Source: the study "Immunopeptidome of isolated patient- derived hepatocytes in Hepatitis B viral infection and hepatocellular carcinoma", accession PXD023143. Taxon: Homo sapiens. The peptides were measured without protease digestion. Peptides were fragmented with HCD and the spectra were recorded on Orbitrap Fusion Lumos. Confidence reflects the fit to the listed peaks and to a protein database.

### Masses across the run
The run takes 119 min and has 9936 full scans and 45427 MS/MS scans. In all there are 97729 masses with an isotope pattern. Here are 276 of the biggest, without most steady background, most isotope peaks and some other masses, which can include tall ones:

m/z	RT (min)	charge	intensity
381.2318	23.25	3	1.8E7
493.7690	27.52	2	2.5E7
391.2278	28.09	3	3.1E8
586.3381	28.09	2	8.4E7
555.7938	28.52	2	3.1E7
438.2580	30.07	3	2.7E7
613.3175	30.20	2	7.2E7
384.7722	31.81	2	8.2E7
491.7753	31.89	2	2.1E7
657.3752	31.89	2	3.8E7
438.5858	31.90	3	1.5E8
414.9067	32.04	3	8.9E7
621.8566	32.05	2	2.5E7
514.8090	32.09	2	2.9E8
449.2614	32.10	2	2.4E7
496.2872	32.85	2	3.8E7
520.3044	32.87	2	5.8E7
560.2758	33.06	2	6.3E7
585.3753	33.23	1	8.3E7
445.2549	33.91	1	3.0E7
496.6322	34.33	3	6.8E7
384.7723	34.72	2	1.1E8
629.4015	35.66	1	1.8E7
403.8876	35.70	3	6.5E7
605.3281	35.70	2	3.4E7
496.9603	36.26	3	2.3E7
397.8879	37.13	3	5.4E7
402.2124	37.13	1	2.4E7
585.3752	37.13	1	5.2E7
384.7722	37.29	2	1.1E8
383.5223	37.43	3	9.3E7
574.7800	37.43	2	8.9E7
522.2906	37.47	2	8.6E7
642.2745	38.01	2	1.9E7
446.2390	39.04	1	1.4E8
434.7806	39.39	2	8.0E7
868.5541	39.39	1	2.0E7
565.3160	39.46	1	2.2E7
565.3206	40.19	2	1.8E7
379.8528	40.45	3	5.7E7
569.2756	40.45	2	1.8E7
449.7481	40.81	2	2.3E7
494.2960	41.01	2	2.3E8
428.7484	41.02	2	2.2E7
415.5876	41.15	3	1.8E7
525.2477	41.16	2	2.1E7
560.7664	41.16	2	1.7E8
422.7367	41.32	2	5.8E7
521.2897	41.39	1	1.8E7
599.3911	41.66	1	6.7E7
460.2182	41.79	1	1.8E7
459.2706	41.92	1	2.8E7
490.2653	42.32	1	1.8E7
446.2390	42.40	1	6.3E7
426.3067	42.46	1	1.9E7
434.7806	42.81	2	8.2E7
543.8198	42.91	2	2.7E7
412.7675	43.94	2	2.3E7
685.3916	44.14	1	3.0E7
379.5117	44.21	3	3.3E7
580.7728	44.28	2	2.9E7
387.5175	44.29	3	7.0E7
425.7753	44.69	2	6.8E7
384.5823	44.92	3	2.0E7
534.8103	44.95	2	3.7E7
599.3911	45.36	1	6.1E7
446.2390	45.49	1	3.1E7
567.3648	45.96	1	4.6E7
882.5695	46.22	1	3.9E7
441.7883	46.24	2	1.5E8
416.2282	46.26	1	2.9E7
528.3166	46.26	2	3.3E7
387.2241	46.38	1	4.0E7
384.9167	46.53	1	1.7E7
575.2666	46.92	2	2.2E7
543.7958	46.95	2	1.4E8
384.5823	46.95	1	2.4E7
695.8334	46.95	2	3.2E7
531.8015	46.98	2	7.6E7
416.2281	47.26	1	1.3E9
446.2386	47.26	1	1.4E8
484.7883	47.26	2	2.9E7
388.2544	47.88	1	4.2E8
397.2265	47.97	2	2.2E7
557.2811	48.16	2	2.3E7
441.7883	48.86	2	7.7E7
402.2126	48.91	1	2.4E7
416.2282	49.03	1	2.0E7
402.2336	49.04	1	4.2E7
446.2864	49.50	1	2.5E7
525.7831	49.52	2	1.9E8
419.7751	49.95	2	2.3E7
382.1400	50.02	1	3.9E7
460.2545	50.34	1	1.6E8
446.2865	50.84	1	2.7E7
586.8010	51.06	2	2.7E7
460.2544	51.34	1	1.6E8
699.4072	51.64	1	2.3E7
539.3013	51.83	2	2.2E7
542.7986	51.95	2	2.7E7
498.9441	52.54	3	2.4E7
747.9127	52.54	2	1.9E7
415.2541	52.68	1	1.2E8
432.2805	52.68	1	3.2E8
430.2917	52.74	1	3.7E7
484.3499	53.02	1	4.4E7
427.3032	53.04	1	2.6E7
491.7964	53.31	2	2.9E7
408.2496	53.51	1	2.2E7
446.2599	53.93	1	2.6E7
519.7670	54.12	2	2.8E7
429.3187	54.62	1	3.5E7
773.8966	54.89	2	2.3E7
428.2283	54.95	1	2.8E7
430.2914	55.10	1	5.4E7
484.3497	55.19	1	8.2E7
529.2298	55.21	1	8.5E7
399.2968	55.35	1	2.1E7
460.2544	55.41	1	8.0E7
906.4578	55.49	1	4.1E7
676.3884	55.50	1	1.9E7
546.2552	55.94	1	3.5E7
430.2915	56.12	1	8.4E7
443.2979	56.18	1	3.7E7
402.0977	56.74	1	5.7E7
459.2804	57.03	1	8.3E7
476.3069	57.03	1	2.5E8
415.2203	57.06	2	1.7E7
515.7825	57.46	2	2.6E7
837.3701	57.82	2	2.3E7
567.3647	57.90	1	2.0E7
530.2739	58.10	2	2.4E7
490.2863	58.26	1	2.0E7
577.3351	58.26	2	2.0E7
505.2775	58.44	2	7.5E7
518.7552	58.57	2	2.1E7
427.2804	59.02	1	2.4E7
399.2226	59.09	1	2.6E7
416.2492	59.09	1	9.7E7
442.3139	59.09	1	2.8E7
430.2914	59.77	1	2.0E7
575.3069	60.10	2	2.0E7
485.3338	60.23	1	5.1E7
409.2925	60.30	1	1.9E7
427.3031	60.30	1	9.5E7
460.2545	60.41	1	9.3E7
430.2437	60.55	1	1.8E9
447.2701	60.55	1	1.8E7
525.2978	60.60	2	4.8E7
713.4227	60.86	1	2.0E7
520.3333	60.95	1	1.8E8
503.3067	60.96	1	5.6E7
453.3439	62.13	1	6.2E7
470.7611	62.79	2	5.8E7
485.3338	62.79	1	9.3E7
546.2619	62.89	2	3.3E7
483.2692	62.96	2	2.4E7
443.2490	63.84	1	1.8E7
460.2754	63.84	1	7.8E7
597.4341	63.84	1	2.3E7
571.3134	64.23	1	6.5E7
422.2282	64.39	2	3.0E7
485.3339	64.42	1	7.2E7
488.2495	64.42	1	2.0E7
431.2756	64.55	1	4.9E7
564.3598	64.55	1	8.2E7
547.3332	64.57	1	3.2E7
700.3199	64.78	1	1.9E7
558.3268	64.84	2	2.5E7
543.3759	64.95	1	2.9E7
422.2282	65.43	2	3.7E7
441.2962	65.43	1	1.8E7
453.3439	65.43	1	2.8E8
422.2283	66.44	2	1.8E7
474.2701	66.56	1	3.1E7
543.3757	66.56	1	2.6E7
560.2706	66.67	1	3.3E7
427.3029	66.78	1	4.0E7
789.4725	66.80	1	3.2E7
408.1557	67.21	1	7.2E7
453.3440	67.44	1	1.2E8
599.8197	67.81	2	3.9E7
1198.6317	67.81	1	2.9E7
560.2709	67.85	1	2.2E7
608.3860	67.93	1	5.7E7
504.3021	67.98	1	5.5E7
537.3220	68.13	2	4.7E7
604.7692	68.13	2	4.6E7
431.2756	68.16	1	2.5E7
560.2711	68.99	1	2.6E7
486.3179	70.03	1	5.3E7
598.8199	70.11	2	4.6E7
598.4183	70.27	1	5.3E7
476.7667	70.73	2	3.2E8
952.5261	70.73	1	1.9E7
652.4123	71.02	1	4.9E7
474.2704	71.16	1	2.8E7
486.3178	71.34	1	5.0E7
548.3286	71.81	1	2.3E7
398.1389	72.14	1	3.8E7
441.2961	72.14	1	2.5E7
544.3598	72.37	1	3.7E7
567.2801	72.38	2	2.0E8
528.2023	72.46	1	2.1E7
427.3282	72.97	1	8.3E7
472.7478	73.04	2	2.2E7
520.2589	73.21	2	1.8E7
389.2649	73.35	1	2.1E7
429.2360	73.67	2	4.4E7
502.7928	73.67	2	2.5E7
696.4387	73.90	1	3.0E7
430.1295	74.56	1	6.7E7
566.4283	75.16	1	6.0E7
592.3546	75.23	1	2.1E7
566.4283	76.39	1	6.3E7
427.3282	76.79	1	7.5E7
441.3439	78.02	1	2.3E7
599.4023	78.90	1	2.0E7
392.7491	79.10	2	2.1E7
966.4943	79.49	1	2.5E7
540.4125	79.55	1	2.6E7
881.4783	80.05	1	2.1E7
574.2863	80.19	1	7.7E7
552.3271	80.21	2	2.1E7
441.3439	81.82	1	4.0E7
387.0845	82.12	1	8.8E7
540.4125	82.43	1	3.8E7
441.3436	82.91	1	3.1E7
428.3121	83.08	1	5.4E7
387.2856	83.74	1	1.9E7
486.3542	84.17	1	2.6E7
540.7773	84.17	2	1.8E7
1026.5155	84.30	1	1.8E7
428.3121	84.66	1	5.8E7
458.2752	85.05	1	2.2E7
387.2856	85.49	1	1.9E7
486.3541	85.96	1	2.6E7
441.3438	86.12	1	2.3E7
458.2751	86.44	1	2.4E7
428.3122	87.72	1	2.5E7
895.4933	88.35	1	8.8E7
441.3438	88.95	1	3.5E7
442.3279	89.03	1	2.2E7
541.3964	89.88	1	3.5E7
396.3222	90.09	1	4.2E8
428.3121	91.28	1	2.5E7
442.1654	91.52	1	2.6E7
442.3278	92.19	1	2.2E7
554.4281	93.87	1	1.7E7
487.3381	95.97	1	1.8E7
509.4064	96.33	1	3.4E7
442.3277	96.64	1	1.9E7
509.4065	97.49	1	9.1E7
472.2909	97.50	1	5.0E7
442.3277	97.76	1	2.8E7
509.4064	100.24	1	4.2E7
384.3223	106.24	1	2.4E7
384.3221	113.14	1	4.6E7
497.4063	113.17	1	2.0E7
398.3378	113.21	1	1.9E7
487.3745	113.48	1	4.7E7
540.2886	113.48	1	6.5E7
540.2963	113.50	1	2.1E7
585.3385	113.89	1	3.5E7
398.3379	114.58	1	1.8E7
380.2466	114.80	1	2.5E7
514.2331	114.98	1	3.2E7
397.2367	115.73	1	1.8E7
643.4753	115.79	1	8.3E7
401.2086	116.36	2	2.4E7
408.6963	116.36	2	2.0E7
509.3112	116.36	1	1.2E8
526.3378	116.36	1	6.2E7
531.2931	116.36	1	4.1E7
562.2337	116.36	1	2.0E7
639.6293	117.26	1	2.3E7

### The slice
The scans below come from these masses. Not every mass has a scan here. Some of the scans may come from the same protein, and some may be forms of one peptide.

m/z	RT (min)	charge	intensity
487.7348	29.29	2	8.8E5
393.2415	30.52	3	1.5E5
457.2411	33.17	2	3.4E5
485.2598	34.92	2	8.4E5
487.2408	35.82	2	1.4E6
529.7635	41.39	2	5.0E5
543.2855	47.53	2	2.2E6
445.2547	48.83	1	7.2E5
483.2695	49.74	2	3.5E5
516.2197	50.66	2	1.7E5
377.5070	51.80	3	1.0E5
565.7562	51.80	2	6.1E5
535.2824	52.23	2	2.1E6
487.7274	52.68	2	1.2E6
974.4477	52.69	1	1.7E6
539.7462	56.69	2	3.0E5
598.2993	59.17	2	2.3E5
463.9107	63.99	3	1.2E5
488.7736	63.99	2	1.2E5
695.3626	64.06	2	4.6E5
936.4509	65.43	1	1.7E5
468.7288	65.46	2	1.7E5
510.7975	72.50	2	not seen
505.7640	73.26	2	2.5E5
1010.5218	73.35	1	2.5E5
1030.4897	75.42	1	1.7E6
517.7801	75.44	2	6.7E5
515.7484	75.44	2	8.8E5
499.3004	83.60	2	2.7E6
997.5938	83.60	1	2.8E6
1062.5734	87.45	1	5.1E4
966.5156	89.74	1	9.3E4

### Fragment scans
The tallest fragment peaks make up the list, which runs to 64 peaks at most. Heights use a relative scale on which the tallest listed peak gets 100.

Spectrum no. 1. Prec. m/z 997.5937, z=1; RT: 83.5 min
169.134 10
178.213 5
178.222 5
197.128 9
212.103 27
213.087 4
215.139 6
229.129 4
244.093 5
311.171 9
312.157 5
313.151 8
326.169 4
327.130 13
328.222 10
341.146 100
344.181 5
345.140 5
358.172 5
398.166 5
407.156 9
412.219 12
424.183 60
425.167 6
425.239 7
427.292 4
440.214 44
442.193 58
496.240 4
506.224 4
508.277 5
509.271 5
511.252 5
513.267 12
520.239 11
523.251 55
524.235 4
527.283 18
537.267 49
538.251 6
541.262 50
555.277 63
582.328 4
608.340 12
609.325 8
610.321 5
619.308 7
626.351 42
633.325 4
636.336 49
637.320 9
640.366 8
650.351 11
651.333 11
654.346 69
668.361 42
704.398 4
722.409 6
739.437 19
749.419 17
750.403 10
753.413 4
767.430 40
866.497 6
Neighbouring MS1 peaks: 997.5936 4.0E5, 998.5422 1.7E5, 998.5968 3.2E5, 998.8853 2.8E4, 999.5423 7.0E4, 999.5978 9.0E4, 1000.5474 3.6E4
Candidates, best first:
  VPNETIIVL (confidence 98%)
From: Membrane-spanning 4-domains subfamily A member 6A (MS4A6A, Q9H2W1)
Annotation:
197.13 b2
311.17 b3
440.21 b4
541.26 b5
654.35 b6
767.43 b7
866.50 b8
523.25 b5-H2O
524.24 b5-NH3
636.34 b6-H2O
637.32 b6-NH3
749.42 b7-H2O
750.40 b7-NH3
169.13 a2
412.22 a4
513.27 a5
626.35 a6
739.44 a7
326.17 int ETI-H2O
327.13 int NET-H2O
328.22 int TII
341.15 int PNE
344.18 int ETI
345.14 int NET
427.29 int TIIV
442.19 int PNET
555.28 int PNETI
668.36 int PNETII

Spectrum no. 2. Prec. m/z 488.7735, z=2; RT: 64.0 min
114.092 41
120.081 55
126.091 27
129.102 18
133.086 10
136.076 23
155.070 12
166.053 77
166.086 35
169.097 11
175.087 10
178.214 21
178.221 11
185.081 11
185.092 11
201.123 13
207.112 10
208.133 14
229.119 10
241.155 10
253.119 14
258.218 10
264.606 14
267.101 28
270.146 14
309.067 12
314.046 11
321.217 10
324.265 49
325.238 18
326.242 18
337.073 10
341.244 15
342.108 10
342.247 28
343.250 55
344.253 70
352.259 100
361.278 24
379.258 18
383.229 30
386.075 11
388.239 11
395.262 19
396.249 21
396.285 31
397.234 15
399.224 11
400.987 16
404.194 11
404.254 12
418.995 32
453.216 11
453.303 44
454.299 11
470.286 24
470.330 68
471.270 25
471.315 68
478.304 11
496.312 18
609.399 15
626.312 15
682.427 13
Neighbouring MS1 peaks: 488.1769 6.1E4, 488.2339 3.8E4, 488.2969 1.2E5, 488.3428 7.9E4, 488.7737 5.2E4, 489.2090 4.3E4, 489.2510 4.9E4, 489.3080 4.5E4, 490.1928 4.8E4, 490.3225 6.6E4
Candidates, best first:
  TPAIIITTM(+15.99) (confidence 90%)
From: Mechanosensitive cation channel TMEM63B (TMEM63B, Q5T3F8)
Annotation:
166.05 y1
267.10 y2
270.15 b3
383.23 b4
496.31 b5
609.40 b6
478.30 b5-H2O

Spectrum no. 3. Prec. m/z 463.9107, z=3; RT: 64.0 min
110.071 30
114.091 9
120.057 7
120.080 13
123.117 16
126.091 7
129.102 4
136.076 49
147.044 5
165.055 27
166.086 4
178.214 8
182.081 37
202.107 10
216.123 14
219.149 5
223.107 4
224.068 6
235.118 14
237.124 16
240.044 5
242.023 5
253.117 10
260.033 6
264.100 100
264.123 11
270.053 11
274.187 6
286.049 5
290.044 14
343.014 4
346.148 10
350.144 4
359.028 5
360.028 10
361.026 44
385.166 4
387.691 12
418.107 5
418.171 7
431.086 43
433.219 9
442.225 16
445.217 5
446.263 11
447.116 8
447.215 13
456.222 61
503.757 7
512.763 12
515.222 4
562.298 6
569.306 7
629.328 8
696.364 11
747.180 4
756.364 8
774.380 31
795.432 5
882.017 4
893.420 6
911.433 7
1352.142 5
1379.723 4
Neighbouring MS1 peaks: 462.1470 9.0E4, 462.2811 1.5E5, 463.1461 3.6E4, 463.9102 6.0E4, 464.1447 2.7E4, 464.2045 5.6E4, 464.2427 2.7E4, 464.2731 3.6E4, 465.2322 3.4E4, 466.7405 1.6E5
Candidates, best first:
  HPLDVPDHIIAY (confidence 99%)
From: Sickle tail protein homolog (KIAA1217, Q5T5P2)
Annotation:
182.08 y1
253.12 y2
235.12 b2
562.30 b5
774.38 b7
387.69 b7 2+
911.43 b8
456.22 b8 2+
512.76 b9 2+
569.31 b10 2+
445.22 b4-H2O
756.36 b7-H2O
893.42 b8-H2O
447.22 b8-H2O 2+
503.76 b9-H2O 2+
350.14 int PDH
110.07 imm H
136.08 imm Y

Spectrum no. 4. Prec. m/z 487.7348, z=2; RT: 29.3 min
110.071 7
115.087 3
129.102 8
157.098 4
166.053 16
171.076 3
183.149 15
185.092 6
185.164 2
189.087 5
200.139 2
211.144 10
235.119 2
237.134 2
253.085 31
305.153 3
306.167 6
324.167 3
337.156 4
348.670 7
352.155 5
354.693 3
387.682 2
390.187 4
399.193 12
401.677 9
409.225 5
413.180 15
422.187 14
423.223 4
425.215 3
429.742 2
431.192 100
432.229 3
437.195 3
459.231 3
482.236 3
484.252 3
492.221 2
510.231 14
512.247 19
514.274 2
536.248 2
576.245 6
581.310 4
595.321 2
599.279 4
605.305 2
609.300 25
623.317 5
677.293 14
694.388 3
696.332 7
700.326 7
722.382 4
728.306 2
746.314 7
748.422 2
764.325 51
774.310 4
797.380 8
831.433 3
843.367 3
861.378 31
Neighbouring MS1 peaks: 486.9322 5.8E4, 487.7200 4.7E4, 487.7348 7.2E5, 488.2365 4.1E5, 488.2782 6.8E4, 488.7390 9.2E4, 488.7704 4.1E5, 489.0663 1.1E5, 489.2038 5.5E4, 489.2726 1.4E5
Candidates, best first:
  LPSTSHVSM(+15.99) (confidence 99%)
From: T-cell immunoglobulin and mucin domain-containing protein 4 (TIMD4, Q96H15)
Annotation:
166.05 y1
253.09 y2
352.16 y3
576.25 y5
677.29 y6
764.33 y7
861.38 y8
431.19 y8 2+
211.14 b2
623.32 b6
722.38 b7
189.09 y2-CH4SO
425.22 y4-CH4SO
512.25 y5-CH4SO
700.33 y7-CH4SO
746.31 y7-H2O
797.38 y8-CH4SO
843.37 y8-H2O
399.19 y8-CH4SO 2+
422.19 y8-H2O 2+
605.31 b6-H2O
183.15 a2
595.32 a6
694.39 a7
157.10 int PS-CO
185.09 int PS
237.13 int HV
324.17 int SHV
413.18 int STSH
510.23 int PSTSH
609.30 int PSTSHV
110.07 imm H

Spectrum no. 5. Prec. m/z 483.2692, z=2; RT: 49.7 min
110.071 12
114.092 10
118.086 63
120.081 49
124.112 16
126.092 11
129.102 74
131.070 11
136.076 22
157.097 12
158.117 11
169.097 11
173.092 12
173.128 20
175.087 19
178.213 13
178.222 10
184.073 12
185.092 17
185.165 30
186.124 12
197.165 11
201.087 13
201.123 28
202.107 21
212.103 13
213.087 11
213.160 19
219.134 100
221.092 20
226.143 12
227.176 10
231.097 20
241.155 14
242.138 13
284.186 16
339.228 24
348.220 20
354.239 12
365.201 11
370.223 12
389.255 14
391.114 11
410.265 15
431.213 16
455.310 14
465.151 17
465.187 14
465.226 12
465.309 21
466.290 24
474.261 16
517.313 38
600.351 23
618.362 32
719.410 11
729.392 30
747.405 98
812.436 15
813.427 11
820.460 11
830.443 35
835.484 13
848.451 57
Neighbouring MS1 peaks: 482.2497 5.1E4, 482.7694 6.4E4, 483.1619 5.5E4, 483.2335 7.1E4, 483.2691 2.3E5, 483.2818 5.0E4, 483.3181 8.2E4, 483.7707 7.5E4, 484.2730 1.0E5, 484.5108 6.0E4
Candidates, best first:
  KFLGATETV (confidence 99%)
From: Solute carrier family 2, facilitated glucose transporter member 2 (SLC2A2, P11168)
Annotation:
118.09 y1
219.13 y2
389.26 b3
517.31 b5
618.36 b6
747.41 b7
848.45 b8
201.12 y2-H2O
431.21 y4-H2O
600.35 b6-H2O
729.39 b7-H2O
365.20 b7-H2O 2+
830.44 b8-H2O
719.41 a7
820.46 a8
474.26 p-H2O 2+
173.09 int AT
213.09 int TE-H2O
231.10 int TE
120.08 imm F

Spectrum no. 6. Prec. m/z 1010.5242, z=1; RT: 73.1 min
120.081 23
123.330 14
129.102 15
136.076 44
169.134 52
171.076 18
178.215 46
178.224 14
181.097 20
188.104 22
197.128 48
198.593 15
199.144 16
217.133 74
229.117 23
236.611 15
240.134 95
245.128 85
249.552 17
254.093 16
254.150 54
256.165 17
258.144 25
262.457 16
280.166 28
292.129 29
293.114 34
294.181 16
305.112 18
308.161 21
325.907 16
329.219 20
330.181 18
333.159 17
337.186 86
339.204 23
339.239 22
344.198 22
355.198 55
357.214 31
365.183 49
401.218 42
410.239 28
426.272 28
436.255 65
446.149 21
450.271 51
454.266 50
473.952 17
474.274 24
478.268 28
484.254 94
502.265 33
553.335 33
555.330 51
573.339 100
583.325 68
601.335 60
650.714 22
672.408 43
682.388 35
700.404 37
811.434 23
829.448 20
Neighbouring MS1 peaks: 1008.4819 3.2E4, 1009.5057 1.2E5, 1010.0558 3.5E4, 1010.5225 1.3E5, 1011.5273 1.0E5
Candidates, best first:
  FPVGTVVEY (confidence 99%)
From: Complement decay-accelerating factor (CD55, P08174)
Annotation:
245.13 b2
344.20 b3
401.22 b4
502.27 b5
601.34 b6
700.40 b7
829.45 b8
293.11 y2-H2O
484.25 b5-H2O
583.33 b6-H2O
682.39 b7-H2O
811.43 b8-H2O
217.13 a2
474.27 a5
573.34 a6
672.41 a7
240.13 int VGT-H2O
254.15 int PVG
258.14 int VGT
355.20 int PVGT
357.21 int VGTV
454.27 int PVGTV
553.34 int PVGTVV
120.08 imm F
136.08 imm Y

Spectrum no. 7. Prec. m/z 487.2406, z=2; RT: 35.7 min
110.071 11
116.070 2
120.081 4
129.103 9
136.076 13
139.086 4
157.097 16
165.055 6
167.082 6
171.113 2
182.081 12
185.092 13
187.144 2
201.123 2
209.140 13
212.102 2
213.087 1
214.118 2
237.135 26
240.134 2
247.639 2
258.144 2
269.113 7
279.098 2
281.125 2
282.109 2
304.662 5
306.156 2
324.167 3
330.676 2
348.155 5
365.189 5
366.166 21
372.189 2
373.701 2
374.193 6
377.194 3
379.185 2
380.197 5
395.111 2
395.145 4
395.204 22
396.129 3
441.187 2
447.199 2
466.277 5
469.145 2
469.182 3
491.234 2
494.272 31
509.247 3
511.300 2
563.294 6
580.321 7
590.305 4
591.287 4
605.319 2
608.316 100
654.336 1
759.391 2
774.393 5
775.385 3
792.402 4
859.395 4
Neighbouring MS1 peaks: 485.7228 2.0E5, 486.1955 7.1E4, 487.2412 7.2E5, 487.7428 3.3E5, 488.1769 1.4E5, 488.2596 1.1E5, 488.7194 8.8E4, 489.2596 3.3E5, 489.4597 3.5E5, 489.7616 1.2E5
Candidates, best first:
  HVSAVNPSY (confidence 99%)
From: Homeobox protein Hox-A4 (HOXA4, Q00056)
Annotation:
182.08 y1
269.11 y2
366.17 y3
237.14 b2
324.17 b3
395.20 b4
494.27 b5
247.64 b5 2+
608.32 b6
304.66 b6 2+
792.40 b8
348.16 y3-H2O
306.16 b3-H2O
377.19 b4-H2O
590.31 b6-H2O
591.29 b6-NH3
774.39 b8-H2O
209.14 a2
466.28 a5
580.32 a6
157.10 int PS-CO
167.08 int PS-H2O
171.11 int AV
185.09 int PS
212.10 int NP
214.12 int VN
240.13 int VSA-H2O
258.14 int VSA
372.19 int SAVN
110.07 imm H
136.08 imm Y

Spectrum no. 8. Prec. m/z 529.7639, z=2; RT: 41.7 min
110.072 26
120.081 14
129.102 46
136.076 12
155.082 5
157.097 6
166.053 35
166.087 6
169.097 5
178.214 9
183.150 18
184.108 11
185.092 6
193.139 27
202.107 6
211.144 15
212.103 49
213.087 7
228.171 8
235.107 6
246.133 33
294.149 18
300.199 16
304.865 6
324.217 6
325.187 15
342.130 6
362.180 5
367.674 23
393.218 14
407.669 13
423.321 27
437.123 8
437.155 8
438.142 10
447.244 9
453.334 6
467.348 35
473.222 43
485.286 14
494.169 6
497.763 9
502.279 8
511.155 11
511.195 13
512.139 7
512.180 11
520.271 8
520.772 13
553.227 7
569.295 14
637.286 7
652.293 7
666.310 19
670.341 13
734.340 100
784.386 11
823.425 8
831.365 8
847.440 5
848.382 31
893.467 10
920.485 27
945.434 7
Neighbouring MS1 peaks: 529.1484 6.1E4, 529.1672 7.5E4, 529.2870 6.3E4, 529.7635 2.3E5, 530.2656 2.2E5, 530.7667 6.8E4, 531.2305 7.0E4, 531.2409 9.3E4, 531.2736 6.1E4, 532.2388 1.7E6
Candidates, best first:
  LPNPEDVKM(+15.99) (confidence 99%)
From: C4b-binding protein alpha chain (C4BPA, P04003)
Annotation:
166.05 y1
294.15 y2
393.22 y3
637.29 y5
734.34 y6
367.67 y6 2+
848.38 y7
945.43 y8
473.22 y8 2+
211.14 b2
325.19 b3
666.31 b6
893.47 b8
447.24 b8 2+
670.34 y6-CH4SO
784.39 y7-CH4SO
183.15 a2
497.76 p-CH4SO 2+
342.13 int PED
553.23 int PNPED
569.30 int PEDVK
652.29 int PNPEDV

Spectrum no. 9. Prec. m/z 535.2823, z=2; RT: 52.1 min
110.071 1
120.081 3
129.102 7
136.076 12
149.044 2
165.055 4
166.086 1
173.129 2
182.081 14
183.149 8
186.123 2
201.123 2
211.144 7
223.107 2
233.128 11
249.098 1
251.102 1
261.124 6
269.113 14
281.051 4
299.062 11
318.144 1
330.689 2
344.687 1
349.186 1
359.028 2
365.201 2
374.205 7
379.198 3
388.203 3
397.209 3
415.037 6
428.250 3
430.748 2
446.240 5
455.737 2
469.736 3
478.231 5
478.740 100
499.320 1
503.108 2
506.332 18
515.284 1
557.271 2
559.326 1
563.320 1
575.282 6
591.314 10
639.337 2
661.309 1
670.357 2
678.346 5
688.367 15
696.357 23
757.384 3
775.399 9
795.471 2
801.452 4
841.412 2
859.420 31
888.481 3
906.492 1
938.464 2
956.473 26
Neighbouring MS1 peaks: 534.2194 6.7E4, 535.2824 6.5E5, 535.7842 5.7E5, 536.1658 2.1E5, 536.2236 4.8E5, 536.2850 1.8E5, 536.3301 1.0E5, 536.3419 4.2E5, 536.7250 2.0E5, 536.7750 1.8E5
Candidates, best first:
  IPYGKEISY (confidence 99%)
From: Complement receptor type 1 (CR1, P17927)
Annotation:
182.08 y1
269.11 y2
639.34 y5
696.36 y6
859.42 y7
956.47 y8
478.74 y8 2+
211.14 b2
374.21 b3
559.33 b5
688.37 b6
344.69 b6 2+
801.45 b7
888.48 b8
251.10 y2-H2O
678.35 y6-H2O
841.41 y7-H2O
938.46 y8-H2O
469.74 y8-H2O 2+
670.36 b6-H2O
183.15 a2
173.13 int IS-CO
186.12 int GK
201.12 int IS
233.13 int PY-CO
261.12 int PY
318.14 int PYG
349.19 int YGK
428.25 int GKEI
446.24 int PYGK
478.23 int YGKE
575.28 int PYGKE
136.08 imm Y

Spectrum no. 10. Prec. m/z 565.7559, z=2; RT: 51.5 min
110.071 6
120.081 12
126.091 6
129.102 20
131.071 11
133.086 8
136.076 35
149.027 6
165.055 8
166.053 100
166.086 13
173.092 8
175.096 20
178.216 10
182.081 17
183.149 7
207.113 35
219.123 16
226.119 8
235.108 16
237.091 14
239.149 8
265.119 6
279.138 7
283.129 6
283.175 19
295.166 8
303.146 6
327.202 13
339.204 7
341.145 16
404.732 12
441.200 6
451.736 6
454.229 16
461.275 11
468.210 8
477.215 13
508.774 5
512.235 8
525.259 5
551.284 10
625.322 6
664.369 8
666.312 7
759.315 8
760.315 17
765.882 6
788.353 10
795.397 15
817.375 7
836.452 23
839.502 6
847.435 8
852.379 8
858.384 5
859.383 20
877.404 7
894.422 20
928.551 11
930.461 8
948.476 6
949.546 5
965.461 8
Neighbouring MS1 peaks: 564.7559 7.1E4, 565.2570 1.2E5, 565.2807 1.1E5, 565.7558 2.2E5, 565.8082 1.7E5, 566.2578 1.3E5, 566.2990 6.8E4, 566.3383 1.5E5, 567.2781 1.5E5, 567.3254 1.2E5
Candidates, best first:
  IPQDPIDDAM(+15.99) (confidence 99%)
From: SH3 domain and tetratricopeptide repeat-containing protein 1 (SH3TC1, Q8TE82)
Annotation:
166.05 y1
237.09 y2
339.20 b3
454.23 b4
551.28 b5
664.37 b6
894.42 b8
965.46 b9
173.09 y2-CH4SO
183.15 a2
341.15 int PQD
441.20 int DPID
512.24 int PIDDA
666.31 int PQDPID

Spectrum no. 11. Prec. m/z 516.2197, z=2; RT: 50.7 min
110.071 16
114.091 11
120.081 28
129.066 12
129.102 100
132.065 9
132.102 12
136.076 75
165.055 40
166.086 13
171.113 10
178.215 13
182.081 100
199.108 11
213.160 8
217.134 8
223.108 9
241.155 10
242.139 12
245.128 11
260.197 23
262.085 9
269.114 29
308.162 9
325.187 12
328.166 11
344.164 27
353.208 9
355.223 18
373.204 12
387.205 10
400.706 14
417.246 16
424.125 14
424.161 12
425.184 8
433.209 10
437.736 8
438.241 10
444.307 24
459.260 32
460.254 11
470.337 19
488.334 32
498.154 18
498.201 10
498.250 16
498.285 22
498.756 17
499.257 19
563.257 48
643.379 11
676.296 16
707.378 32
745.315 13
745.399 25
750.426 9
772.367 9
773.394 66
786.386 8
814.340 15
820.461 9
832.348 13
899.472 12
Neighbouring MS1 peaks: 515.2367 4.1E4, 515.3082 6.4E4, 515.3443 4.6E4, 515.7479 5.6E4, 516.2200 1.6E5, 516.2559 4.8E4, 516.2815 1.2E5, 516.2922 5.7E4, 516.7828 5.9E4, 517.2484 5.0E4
Candidates, best first:
  TPFSQDSSY (confidence 99%)
From: Histone-lysine N-methyltransferase SETD1B (SETD1B, Q9UPS6)
Annotation:
182.08 y1
269.11 y2
199.11 b2
433.21 b4
676.30 b6
328.17 b3-H2O
745.32 b7-H2O
832.35 b8-H2O
171.11 a2
120.08 imm F
136.08 imm Y

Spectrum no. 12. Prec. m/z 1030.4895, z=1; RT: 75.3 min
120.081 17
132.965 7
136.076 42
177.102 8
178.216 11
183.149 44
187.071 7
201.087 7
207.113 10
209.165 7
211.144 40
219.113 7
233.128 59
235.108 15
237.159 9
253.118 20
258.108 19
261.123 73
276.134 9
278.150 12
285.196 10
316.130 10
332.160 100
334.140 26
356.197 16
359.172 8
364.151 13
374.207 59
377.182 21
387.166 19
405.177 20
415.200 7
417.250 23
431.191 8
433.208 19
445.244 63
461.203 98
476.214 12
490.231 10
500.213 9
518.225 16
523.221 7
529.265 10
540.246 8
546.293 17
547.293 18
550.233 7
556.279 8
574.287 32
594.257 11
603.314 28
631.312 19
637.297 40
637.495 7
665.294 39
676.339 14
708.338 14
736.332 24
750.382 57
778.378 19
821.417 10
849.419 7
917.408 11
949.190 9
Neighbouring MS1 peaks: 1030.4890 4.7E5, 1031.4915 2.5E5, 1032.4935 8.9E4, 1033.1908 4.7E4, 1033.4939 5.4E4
Candidates, best first:
  LPYAEGFAY (confidence 99%)
From: ETS translocation variant 5 (ETV5, P41161)
Annotation:
253.12 y2
917.41 y8
211.14 b2
374.21 b3
445.24 b4
574.29 b5
631.31 b6
778.38 b7
849.42 b8
235.11 y2-H2O
556.28 b5-H2O
183.15 a2
417.25 a4
546.29 a5
603.31 a6
750.38 a7
821.42 a8
258.11 int AEG
276.13 int GFA
316.13 int EGF-H2O
332.16 int PYA
334.14 int EGF
364.15 int YAE
405.18 int AEGF
461.20 int PYAE
518.23 int PYAEG
665.29 int PYAEGF
120.08 imm F
136.08 imm Y

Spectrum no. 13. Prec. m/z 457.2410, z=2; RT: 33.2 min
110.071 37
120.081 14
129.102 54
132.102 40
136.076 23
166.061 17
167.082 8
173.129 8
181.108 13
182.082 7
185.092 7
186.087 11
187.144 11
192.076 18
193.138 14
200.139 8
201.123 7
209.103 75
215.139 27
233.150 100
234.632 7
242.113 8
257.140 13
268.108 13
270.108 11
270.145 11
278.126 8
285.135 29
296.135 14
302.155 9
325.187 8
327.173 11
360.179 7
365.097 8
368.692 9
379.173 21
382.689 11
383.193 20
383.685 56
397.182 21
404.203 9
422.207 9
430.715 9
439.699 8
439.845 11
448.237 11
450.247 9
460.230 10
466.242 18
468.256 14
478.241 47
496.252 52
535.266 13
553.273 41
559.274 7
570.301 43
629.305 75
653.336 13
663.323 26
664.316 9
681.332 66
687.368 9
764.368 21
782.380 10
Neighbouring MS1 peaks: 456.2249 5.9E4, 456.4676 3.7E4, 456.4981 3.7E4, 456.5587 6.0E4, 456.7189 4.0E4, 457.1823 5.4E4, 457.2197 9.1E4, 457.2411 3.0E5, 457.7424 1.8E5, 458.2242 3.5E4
Candidates, best first:
  AHSTVGQTL (confidence 99%)
From: Glucokinase regulatory protein (GCKR, Q14397)
Annotation:
132.10 y1
233.15 y2
209.10 b2
296.14 b3
397.18 b4
496.25 b5
553.27 b6
681.33 b7
782.38 b8
215.14 y2-H2O
687.37 y7-H2O
278.13 b3-H2O
379.17 b4-H2O
478.24 b5-H2O
535.27 b6-H2O
663.32 b7-H2O
764.37 b8-H2O
382.69 b8-H2O 2+
181.11 a2
468.26 a5
653.34 a7
448.24 p-H2O 2+
173.13 int TV-CO
186.09 int GQ
201.12 int TV
110.07 imm H

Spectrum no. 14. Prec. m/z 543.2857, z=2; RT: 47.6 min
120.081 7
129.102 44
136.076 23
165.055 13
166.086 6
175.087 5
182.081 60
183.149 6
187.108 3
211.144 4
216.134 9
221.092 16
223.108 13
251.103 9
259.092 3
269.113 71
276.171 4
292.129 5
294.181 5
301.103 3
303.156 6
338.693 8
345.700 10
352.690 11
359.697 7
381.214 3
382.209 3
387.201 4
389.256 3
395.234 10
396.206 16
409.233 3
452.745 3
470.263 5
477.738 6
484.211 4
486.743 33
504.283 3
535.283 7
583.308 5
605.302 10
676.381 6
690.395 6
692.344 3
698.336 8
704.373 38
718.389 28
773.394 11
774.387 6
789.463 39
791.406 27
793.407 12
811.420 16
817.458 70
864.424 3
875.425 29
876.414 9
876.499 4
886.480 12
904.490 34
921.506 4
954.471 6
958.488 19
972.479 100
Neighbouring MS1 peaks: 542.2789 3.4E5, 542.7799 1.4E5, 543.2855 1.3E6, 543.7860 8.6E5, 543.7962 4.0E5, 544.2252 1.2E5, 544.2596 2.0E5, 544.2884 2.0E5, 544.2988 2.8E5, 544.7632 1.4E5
Candidates, best first:
  IPTRSYVSY (confidence 99%)
From: Membrane-spanning 4-domains subfamily A member 6A (MS4A6A, Q9H2W1)
Annotation:
182.08 y1
269.11 y2
875.43 y7
972.48 y8
486.74 y8 2+
211.14 b2
718.39 b6
359.70 b6 2+
817.46 b7
409.23 b7 2+
904.49 b8
452.75 b8 2+
251.10 y2-H2O
954.47 y8-H2O
477.74 y8-H2O 2+
294.18 b3-H2O
886.48 b8-H2O
183.15 a2
690.40 a6
789.46 a7
876.50 a8
187.11 int VS
605.30 int PTRSY
704.37 int PTRSYV
136.08 imm Y
Likely interfering peptide: KFIDTTSKF/2 at m/z 543.80, with y1 166.09, b2 276.17, y3 381.21, b3 389.26, b4 504.28, y5 583.31, y6 698.34, b7 793.41, y7 811.42, b8 921.51, y8 958.49

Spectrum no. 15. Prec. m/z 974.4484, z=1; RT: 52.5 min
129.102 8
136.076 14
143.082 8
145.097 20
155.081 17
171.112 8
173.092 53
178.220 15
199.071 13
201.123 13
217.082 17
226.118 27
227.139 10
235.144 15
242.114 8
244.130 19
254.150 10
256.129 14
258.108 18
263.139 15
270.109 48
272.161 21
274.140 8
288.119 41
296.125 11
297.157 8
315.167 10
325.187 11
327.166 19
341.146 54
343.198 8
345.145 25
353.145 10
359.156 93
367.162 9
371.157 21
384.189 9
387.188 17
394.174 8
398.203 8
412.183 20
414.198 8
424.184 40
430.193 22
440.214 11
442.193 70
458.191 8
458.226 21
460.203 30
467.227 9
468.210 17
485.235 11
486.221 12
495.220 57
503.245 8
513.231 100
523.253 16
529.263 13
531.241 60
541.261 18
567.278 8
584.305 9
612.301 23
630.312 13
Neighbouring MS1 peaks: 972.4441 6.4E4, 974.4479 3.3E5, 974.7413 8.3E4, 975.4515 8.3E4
Candidates, best first:
  TAADTAVYY (confidence 99%)
From: Immunoglobulin heavy variable 4-4 (IGHV4-4, A0A075B6R2) (or a close relative)
Annotation:
345.15 y2
173.09 b2
244.13 b3
359.16 b4
460.20 b5
531.24 b6
630.31 b7
341.15 b4-H2O
442.19 b5-H2O
513.23 b6-H2O
612.30 b7-H2O
145.10 a2
503.25 a6
143.08 int AA
171.11 int AV
199.07 int DT-H2O
217.08 int DT
235.14 int VY-CO
254.15 int TAV-H2O
258.11 int AAD
263.14 int VY
270.11 int ADT-H2O
272.16 int TAV
288.12 int ADT
387.19 int DTAV
136.08 imm Y

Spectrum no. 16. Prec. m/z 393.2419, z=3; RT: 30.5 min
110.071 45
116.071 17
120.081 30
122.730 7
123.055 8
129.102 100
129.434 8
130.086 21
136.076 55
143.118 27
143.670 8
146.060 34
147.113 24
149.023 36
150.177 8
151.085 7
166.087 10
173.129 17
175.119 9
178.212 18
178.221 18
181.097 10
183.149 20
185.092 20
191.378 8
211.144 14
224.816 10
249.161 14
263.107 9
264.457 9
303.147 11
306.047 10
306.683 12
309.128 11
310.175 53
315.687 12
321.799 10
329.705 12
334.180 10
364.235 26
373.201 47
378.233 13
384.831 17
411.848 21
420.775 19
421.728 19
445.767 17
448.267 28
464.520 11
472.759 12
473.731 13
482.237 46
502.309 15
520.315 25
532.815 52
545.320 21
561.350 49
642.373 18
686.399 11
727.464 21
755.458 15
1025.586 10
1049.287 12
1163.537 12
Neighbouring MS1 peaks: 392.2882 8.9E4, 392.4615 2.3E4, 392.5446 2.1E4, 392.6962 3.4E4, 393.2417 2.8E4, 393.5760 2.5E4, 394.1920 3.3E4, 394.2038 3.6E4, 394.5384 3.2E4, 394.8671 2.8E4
Candidates, best first:
  IYRKPPIYK (confidence 99%)
From: Actin-binding LIM protein 3 (ABLIM3, O94929) (or a close relative)
Annotation:
147.11 y1
310.18 y2
520.32 y4
532.82 y8 2+
561.35 b4
329.71 b5 2+
755.46 b6
378.23 b6 2+
129.10 y1-H2O
130.09 y1-NH3
249.16 a2
727.46 a6
448.27 int YRK
545.32 int YRKP
136.08 imm Y

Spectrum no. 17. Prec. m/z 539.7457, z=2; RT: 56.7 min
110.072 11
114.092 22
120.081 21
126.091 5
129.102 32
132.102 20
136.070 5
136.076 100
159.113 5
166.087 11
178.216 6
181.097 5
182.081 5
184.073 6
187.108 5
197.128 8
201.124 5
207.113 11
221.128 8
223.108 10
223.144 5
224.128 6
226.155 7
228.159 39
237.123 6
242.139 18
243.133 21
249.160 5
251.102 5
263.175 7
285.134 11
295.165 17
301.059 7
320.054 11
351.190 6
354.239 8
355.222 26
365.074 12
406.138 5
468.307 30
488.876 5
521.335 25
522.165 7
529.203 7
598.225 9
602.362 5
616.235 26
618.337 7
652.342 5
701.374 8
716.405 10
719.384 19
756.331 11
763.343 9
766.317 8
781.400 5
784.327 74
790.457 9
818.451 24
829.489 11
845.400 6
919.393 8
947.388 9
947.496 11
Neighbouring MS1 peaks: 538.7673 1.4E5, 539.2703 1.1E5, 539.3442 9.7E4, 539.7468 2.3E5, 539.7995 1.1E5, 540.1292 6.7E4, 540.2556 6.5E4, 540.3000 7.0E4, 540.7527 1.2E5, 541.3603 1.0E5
Candidates, best first:
  HFEDSPAYL (confidence 99%)
From: ETS translocation variant 5 (ETV5, P41161)
Annotation:
132.10 y1
295.17 y2
285.13 b2
529.20 b4
616.24 b5
784.33 b7
947.39 b8
114.09 y1-H2O
598.23 b5-H2O
766.32 b7-H2O
756.33 a7
919.39 a8
110.07 imm H
120.08 imm F
136.08 imm Y

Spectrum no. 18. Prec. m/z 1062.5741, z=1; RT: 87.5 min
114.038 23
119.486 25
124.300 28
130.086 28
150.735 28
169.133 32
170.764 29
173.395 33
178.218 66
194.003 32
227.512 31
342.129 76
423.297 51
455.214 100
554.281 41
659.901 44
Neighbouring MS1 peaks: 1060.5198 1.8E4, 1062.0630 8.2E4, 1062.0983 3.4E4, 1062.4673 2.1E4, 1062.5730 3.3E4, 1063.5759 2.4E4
Candidates, best first:
  PEDIVTYIL (confidence 65%)
From: C-type lectin domain family 11 member A (CLEC11A, Q9Y240), if the peptide is right
Annotation:
342.13 b3
455.21 b4
554.28 b5

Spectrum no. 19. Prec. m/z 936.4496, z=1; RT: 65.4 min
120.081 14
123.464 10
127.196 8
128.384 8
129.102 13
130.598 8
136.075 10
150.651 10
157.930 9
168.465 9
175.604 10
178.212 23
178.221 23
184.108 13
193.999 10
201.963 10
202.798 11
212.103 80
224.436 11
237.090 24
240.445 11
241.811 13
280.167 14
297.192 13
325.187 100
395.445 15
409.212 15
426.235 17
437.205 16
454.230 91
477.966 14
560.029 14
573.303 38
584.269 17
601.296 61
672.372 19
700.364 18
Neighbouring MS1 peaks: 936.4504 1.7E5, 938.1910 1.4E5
Candidates, best first:
  PNLEFVAM(+15.99) (confidence 99%)
From: GTP-binding nuclear protein Ran (RAN, P62826)
Annotation:
237.09 y2
212.10 b2
325.19 b3
454.23 b4
601.30 b5
700.36 b6
437.21 b4-NH3
584.27 b5-NH3
184.11 a2
297.19 a3
426.24 a4
573.30 a5
672.37 a6
120.08 imm F

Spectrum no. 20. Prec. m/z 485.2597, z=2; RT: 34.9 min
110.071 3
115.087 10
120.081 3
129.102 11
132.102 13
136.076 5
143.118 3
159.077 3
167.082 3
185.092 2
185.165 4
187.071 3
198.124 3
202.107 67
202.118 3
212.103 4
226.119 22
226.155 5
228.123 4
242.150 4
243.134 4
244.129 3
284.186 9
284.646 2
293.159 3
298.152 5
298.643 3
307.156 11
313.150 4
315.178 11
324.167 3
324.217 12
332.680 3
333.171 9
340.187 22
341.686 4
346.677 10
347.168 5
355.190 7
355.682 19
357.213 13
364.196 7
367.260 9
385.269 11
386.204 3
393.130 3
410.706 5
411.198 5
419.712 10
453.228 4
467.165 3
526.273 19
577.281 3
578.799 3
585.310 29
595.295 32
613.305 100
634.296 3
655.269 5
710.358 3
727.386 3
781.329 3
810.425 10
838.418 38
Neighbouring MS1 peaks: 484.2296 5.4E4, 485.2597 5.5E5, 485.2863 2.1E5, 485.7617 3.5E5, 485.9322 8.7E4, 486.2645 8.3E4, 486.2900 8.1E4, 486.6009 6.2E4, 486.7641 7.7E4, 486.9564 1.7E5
Candidates, best first:
  ASRPNSPQL (confidence 99%)
From: Transcription factor E2F4 (E2F4, Q16254)
Annotation:
132.10 y1
357.21 y3
159.08 b2
315.18 b3
526.27 b5
613.31 b6
307.16 b6 2+
710.36 b7
355.68 b7 2+
838.42 b8
419.71 b8 2+
242.15 y2-H2O
243.13 y2-NH3
340.19 y3-NH3
298.15 b3-NH3
595.30 b6-H2O
298.64 b6-NH3 2+
346.68 b7-H2O 2+
347.17 b7-NH3 2+
410.71 b8-H2O 2+
411.20 b8-NH3 2+
585.31 a6
810.43 a8
167.08 int SP-H2O
185.09 int SP
198.12 int PQ-CO
212.10 int PN
226.12 int PQ
313.15 int SPQ

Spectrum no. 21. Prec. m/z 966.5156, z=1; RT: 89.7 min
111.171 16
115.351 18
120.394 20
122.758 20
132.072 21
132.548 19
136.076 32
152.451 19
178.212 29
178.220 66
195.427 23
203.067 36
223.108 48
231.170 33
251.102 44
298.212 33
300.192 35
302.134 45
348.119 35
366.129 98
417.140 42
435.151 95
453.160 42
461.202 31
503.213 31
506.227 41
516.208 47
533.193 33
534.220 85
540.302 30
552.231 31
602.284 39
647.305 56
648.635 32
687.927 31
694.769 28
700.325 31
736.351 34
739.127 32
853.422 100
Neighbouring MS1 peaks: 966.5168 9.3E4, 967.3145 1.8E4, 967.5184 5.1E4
Candidates, best first:
  SYDSVLALV (confidence 99%)
From: Epidermal growth factor receptor kinase substrate 8 (EPS8, Q12929)
Annotation:
231.17 y2
251.10 b2
366.13 b3
453.16 b4
552.23 b5
736.35 b7
435.15 b4-H2O
534.22 b5-H2O
647.31 b6-H2O
223.11 a2
298.21 int LAL
300.19 int SVL
302.13 int DSV
136.08 imm Y

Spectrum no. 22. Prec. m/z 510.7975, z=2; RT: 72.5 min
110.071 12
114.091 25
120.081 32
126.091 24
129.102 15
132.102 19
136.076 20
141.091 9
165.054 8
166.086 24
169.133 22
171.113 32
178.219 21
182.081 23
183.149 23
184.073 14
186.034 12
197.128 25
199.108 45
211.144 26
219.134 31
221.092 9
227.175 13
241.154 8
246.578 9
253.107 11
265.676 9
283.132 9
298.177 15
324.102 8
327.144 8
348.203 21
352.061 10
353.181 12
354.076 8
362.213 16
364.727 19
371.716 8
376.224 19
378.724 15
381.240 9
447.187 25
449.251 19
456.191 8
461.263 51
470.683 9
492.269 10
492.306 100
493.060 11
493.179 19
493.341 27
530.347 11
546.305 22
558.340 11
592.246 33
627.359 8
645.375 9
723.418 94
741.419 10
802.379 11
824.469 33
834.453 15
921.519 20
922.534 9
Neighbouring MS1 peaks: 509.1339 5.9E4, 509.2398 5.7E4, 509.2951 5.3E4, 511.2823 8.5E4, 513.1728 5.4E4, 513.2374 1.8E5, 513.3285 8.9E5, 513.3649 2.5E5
Candidates, best first:
  VPTPIHPIF (confidence 99%)
From: Nuclear envelope pore membrane protein POM 121 (POM121, Q96HA1)
Annotation:
166.09 y1
376.22 y3
723.42 y6
362.21 y6 2+
824.47 y7
921.52 y8
461.26 y8 2+
197.13 b2
298.18 b3
645.38 b6
371.72 b7 2+
627.36 b6-H2O
169.13 a2
348.20 int PIH
449.25 int TPIH
546.31 int PTPIH
558.34 int PIHPI
110.07 imm H
120.08 imm F

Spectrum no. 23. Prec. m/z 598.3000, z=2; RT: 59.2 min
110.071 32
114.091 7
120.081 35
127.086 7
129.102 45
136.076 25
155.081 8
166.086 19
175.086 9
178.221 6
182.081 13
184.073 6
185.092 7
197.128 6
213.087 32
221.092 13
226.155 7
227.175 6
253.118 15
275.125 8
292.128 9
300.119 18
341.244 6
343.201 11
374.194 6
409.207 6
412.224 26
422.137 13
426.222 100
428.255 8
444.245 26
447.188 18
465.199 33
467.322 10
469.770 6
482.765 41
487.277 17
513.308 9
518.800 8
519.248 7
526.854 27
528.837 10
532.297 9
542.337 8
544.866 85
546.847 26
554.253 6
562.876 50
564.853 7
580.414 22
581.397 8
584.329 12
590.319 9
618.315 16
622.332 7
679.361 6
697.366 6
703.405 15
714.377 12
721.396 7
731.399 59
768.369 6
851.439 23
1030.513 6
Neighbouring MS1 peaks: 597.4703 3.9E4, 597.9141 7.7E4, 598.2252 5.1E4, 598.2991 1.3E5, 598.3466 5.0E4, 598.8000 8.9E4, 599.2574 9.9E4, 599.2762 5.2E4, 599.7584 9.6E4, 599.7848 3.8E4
Candidates, best first:
  FPHHVIPDSF (confidence 99%)
From: Cap-specific mRNA (nucleoside-2'-O-)-methyltransferase 2 (CMTR2, Q8IYT2)
Annotation:
166.09 y1
253.12 y2
465.20 y4
519.25 b4
618.32 b5
731.40 b6
1030.51 b9
447.19 y4-H2O
590.32 a5
703.41 a6
300.12 int PDS
374.19 int HHV
487.28 int HHVI
584.33 int PHHVI
110.07 imm H
120.08 imm F

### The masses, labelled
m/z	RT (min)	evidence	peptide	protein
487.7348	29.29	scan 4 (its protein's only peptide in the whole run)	LPSTSHVSM(+15.99)	TIMD4 (rests on one peptide)
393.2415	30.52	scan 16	IYRKPPIYK	ABLIM3 (or a close relative)
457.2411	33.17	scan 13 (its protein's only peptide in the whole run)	AHSTVGQTL	GCKR (rests on one peptide)
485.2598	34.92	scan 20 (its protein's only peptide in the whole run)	ASRPNSPQL	E2F4 (rests on one peptide)
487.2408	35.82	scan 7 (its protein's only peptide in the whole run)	HVSAVNPSY	HOXA4 (rests on one peptide)
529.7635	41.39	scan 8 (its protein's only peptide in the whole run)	LPNPEDVKM(+15.99)	C4BPA (rests on one peptide)
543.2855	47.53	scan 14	IPTRSYVSY	MS4A6A
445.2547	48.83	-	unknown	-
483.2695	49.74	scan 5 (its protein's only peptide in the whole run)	KFLGATETV	SLC2A2 (rests on one peptide)
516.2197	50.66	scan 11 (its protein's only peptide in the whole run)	TPFSQDSSY	SETD1B (rests on one peptide)
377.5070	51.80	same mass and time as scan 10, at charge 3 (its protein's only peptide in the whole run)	IPQDPIDDAM(+15.99)	SH3TC1 (rests on one peptide)
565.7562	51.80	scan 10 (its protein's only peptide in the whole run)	IPQDPIDDAM(+15.99)	SH3TC1 (rests on one peptide)
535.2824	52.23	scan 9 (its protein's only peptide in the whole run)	IPYGKEISY	CR1 (rests on one peptide)
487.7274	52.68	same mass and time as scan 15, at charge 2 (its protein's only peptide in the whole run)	TAADTAVYY	IGHV4-4 (or a close relative) (rests on one peptide)
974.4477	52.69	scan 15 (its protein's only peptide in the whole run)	TAADTAVYY	IGHV4-4 (or a close relative) (rests on one peptide)
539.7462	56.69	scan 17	HFEDSPAYL	ETV5
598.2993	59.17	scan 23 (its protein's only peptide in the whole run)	FPHHVIPDSF	CMTR2 (rests on one peptide)
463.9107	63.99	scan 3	HPLDVPDHIIAY	KIAA1217
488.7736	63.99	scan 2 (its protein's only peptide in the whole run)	TPAIIITTM(+15.99)	TMEM63B (rests on one peptide)
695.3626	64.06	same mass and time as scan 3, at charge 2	HPLDVPDHIIAY	KIAA1217
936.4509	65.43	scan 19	PNLEFVAM(+15.99)	RAN
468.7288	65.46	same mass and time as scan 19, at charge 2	PNLEFVAM(+15.99)	RAN
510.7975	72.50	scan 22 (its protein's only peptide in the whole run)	VPTPIHPIF	POM121 (rests on one peptide)
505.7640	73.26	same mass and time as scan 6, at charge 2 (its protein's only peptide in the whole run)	FPVGTVVEY	CD55 (rests on one peptide)
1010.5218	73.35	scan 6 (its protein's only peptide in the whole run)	FPVGTVVEY	CD55 (rests on one peptide)
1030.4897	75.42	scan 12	LPYAEGFAY	ETV5
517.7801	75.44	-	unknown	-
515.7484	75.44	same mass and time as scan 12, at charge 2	LPYAEGFAY	ETV5
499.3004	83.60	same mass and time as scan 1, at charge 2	VPNETIIVL	MS4A6A
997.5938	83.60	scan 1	VPNETIIVL	MS4A6A
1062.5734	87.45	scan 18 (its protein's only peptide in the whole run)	PEDIVTYIL (uncertain)	CLEC11A, if the peptide is right (rests on one peptide)
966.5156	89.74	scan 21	SYDSVLALV	EPS8

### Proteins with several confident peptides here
- Scans 1 and 14: 2 peptides of Membrane-spanning 4-domains subfamily A member 6A (MS4A6A, Q9H2W1). These scans cover residues 6-14 and 156-164 of its 248 residues.
- Scans 12 and 17: 2 peptides of ETS translocation variant 5 (ETV5, P41161). These scans cover residues 485-493 and 502-510 of its 510 residues.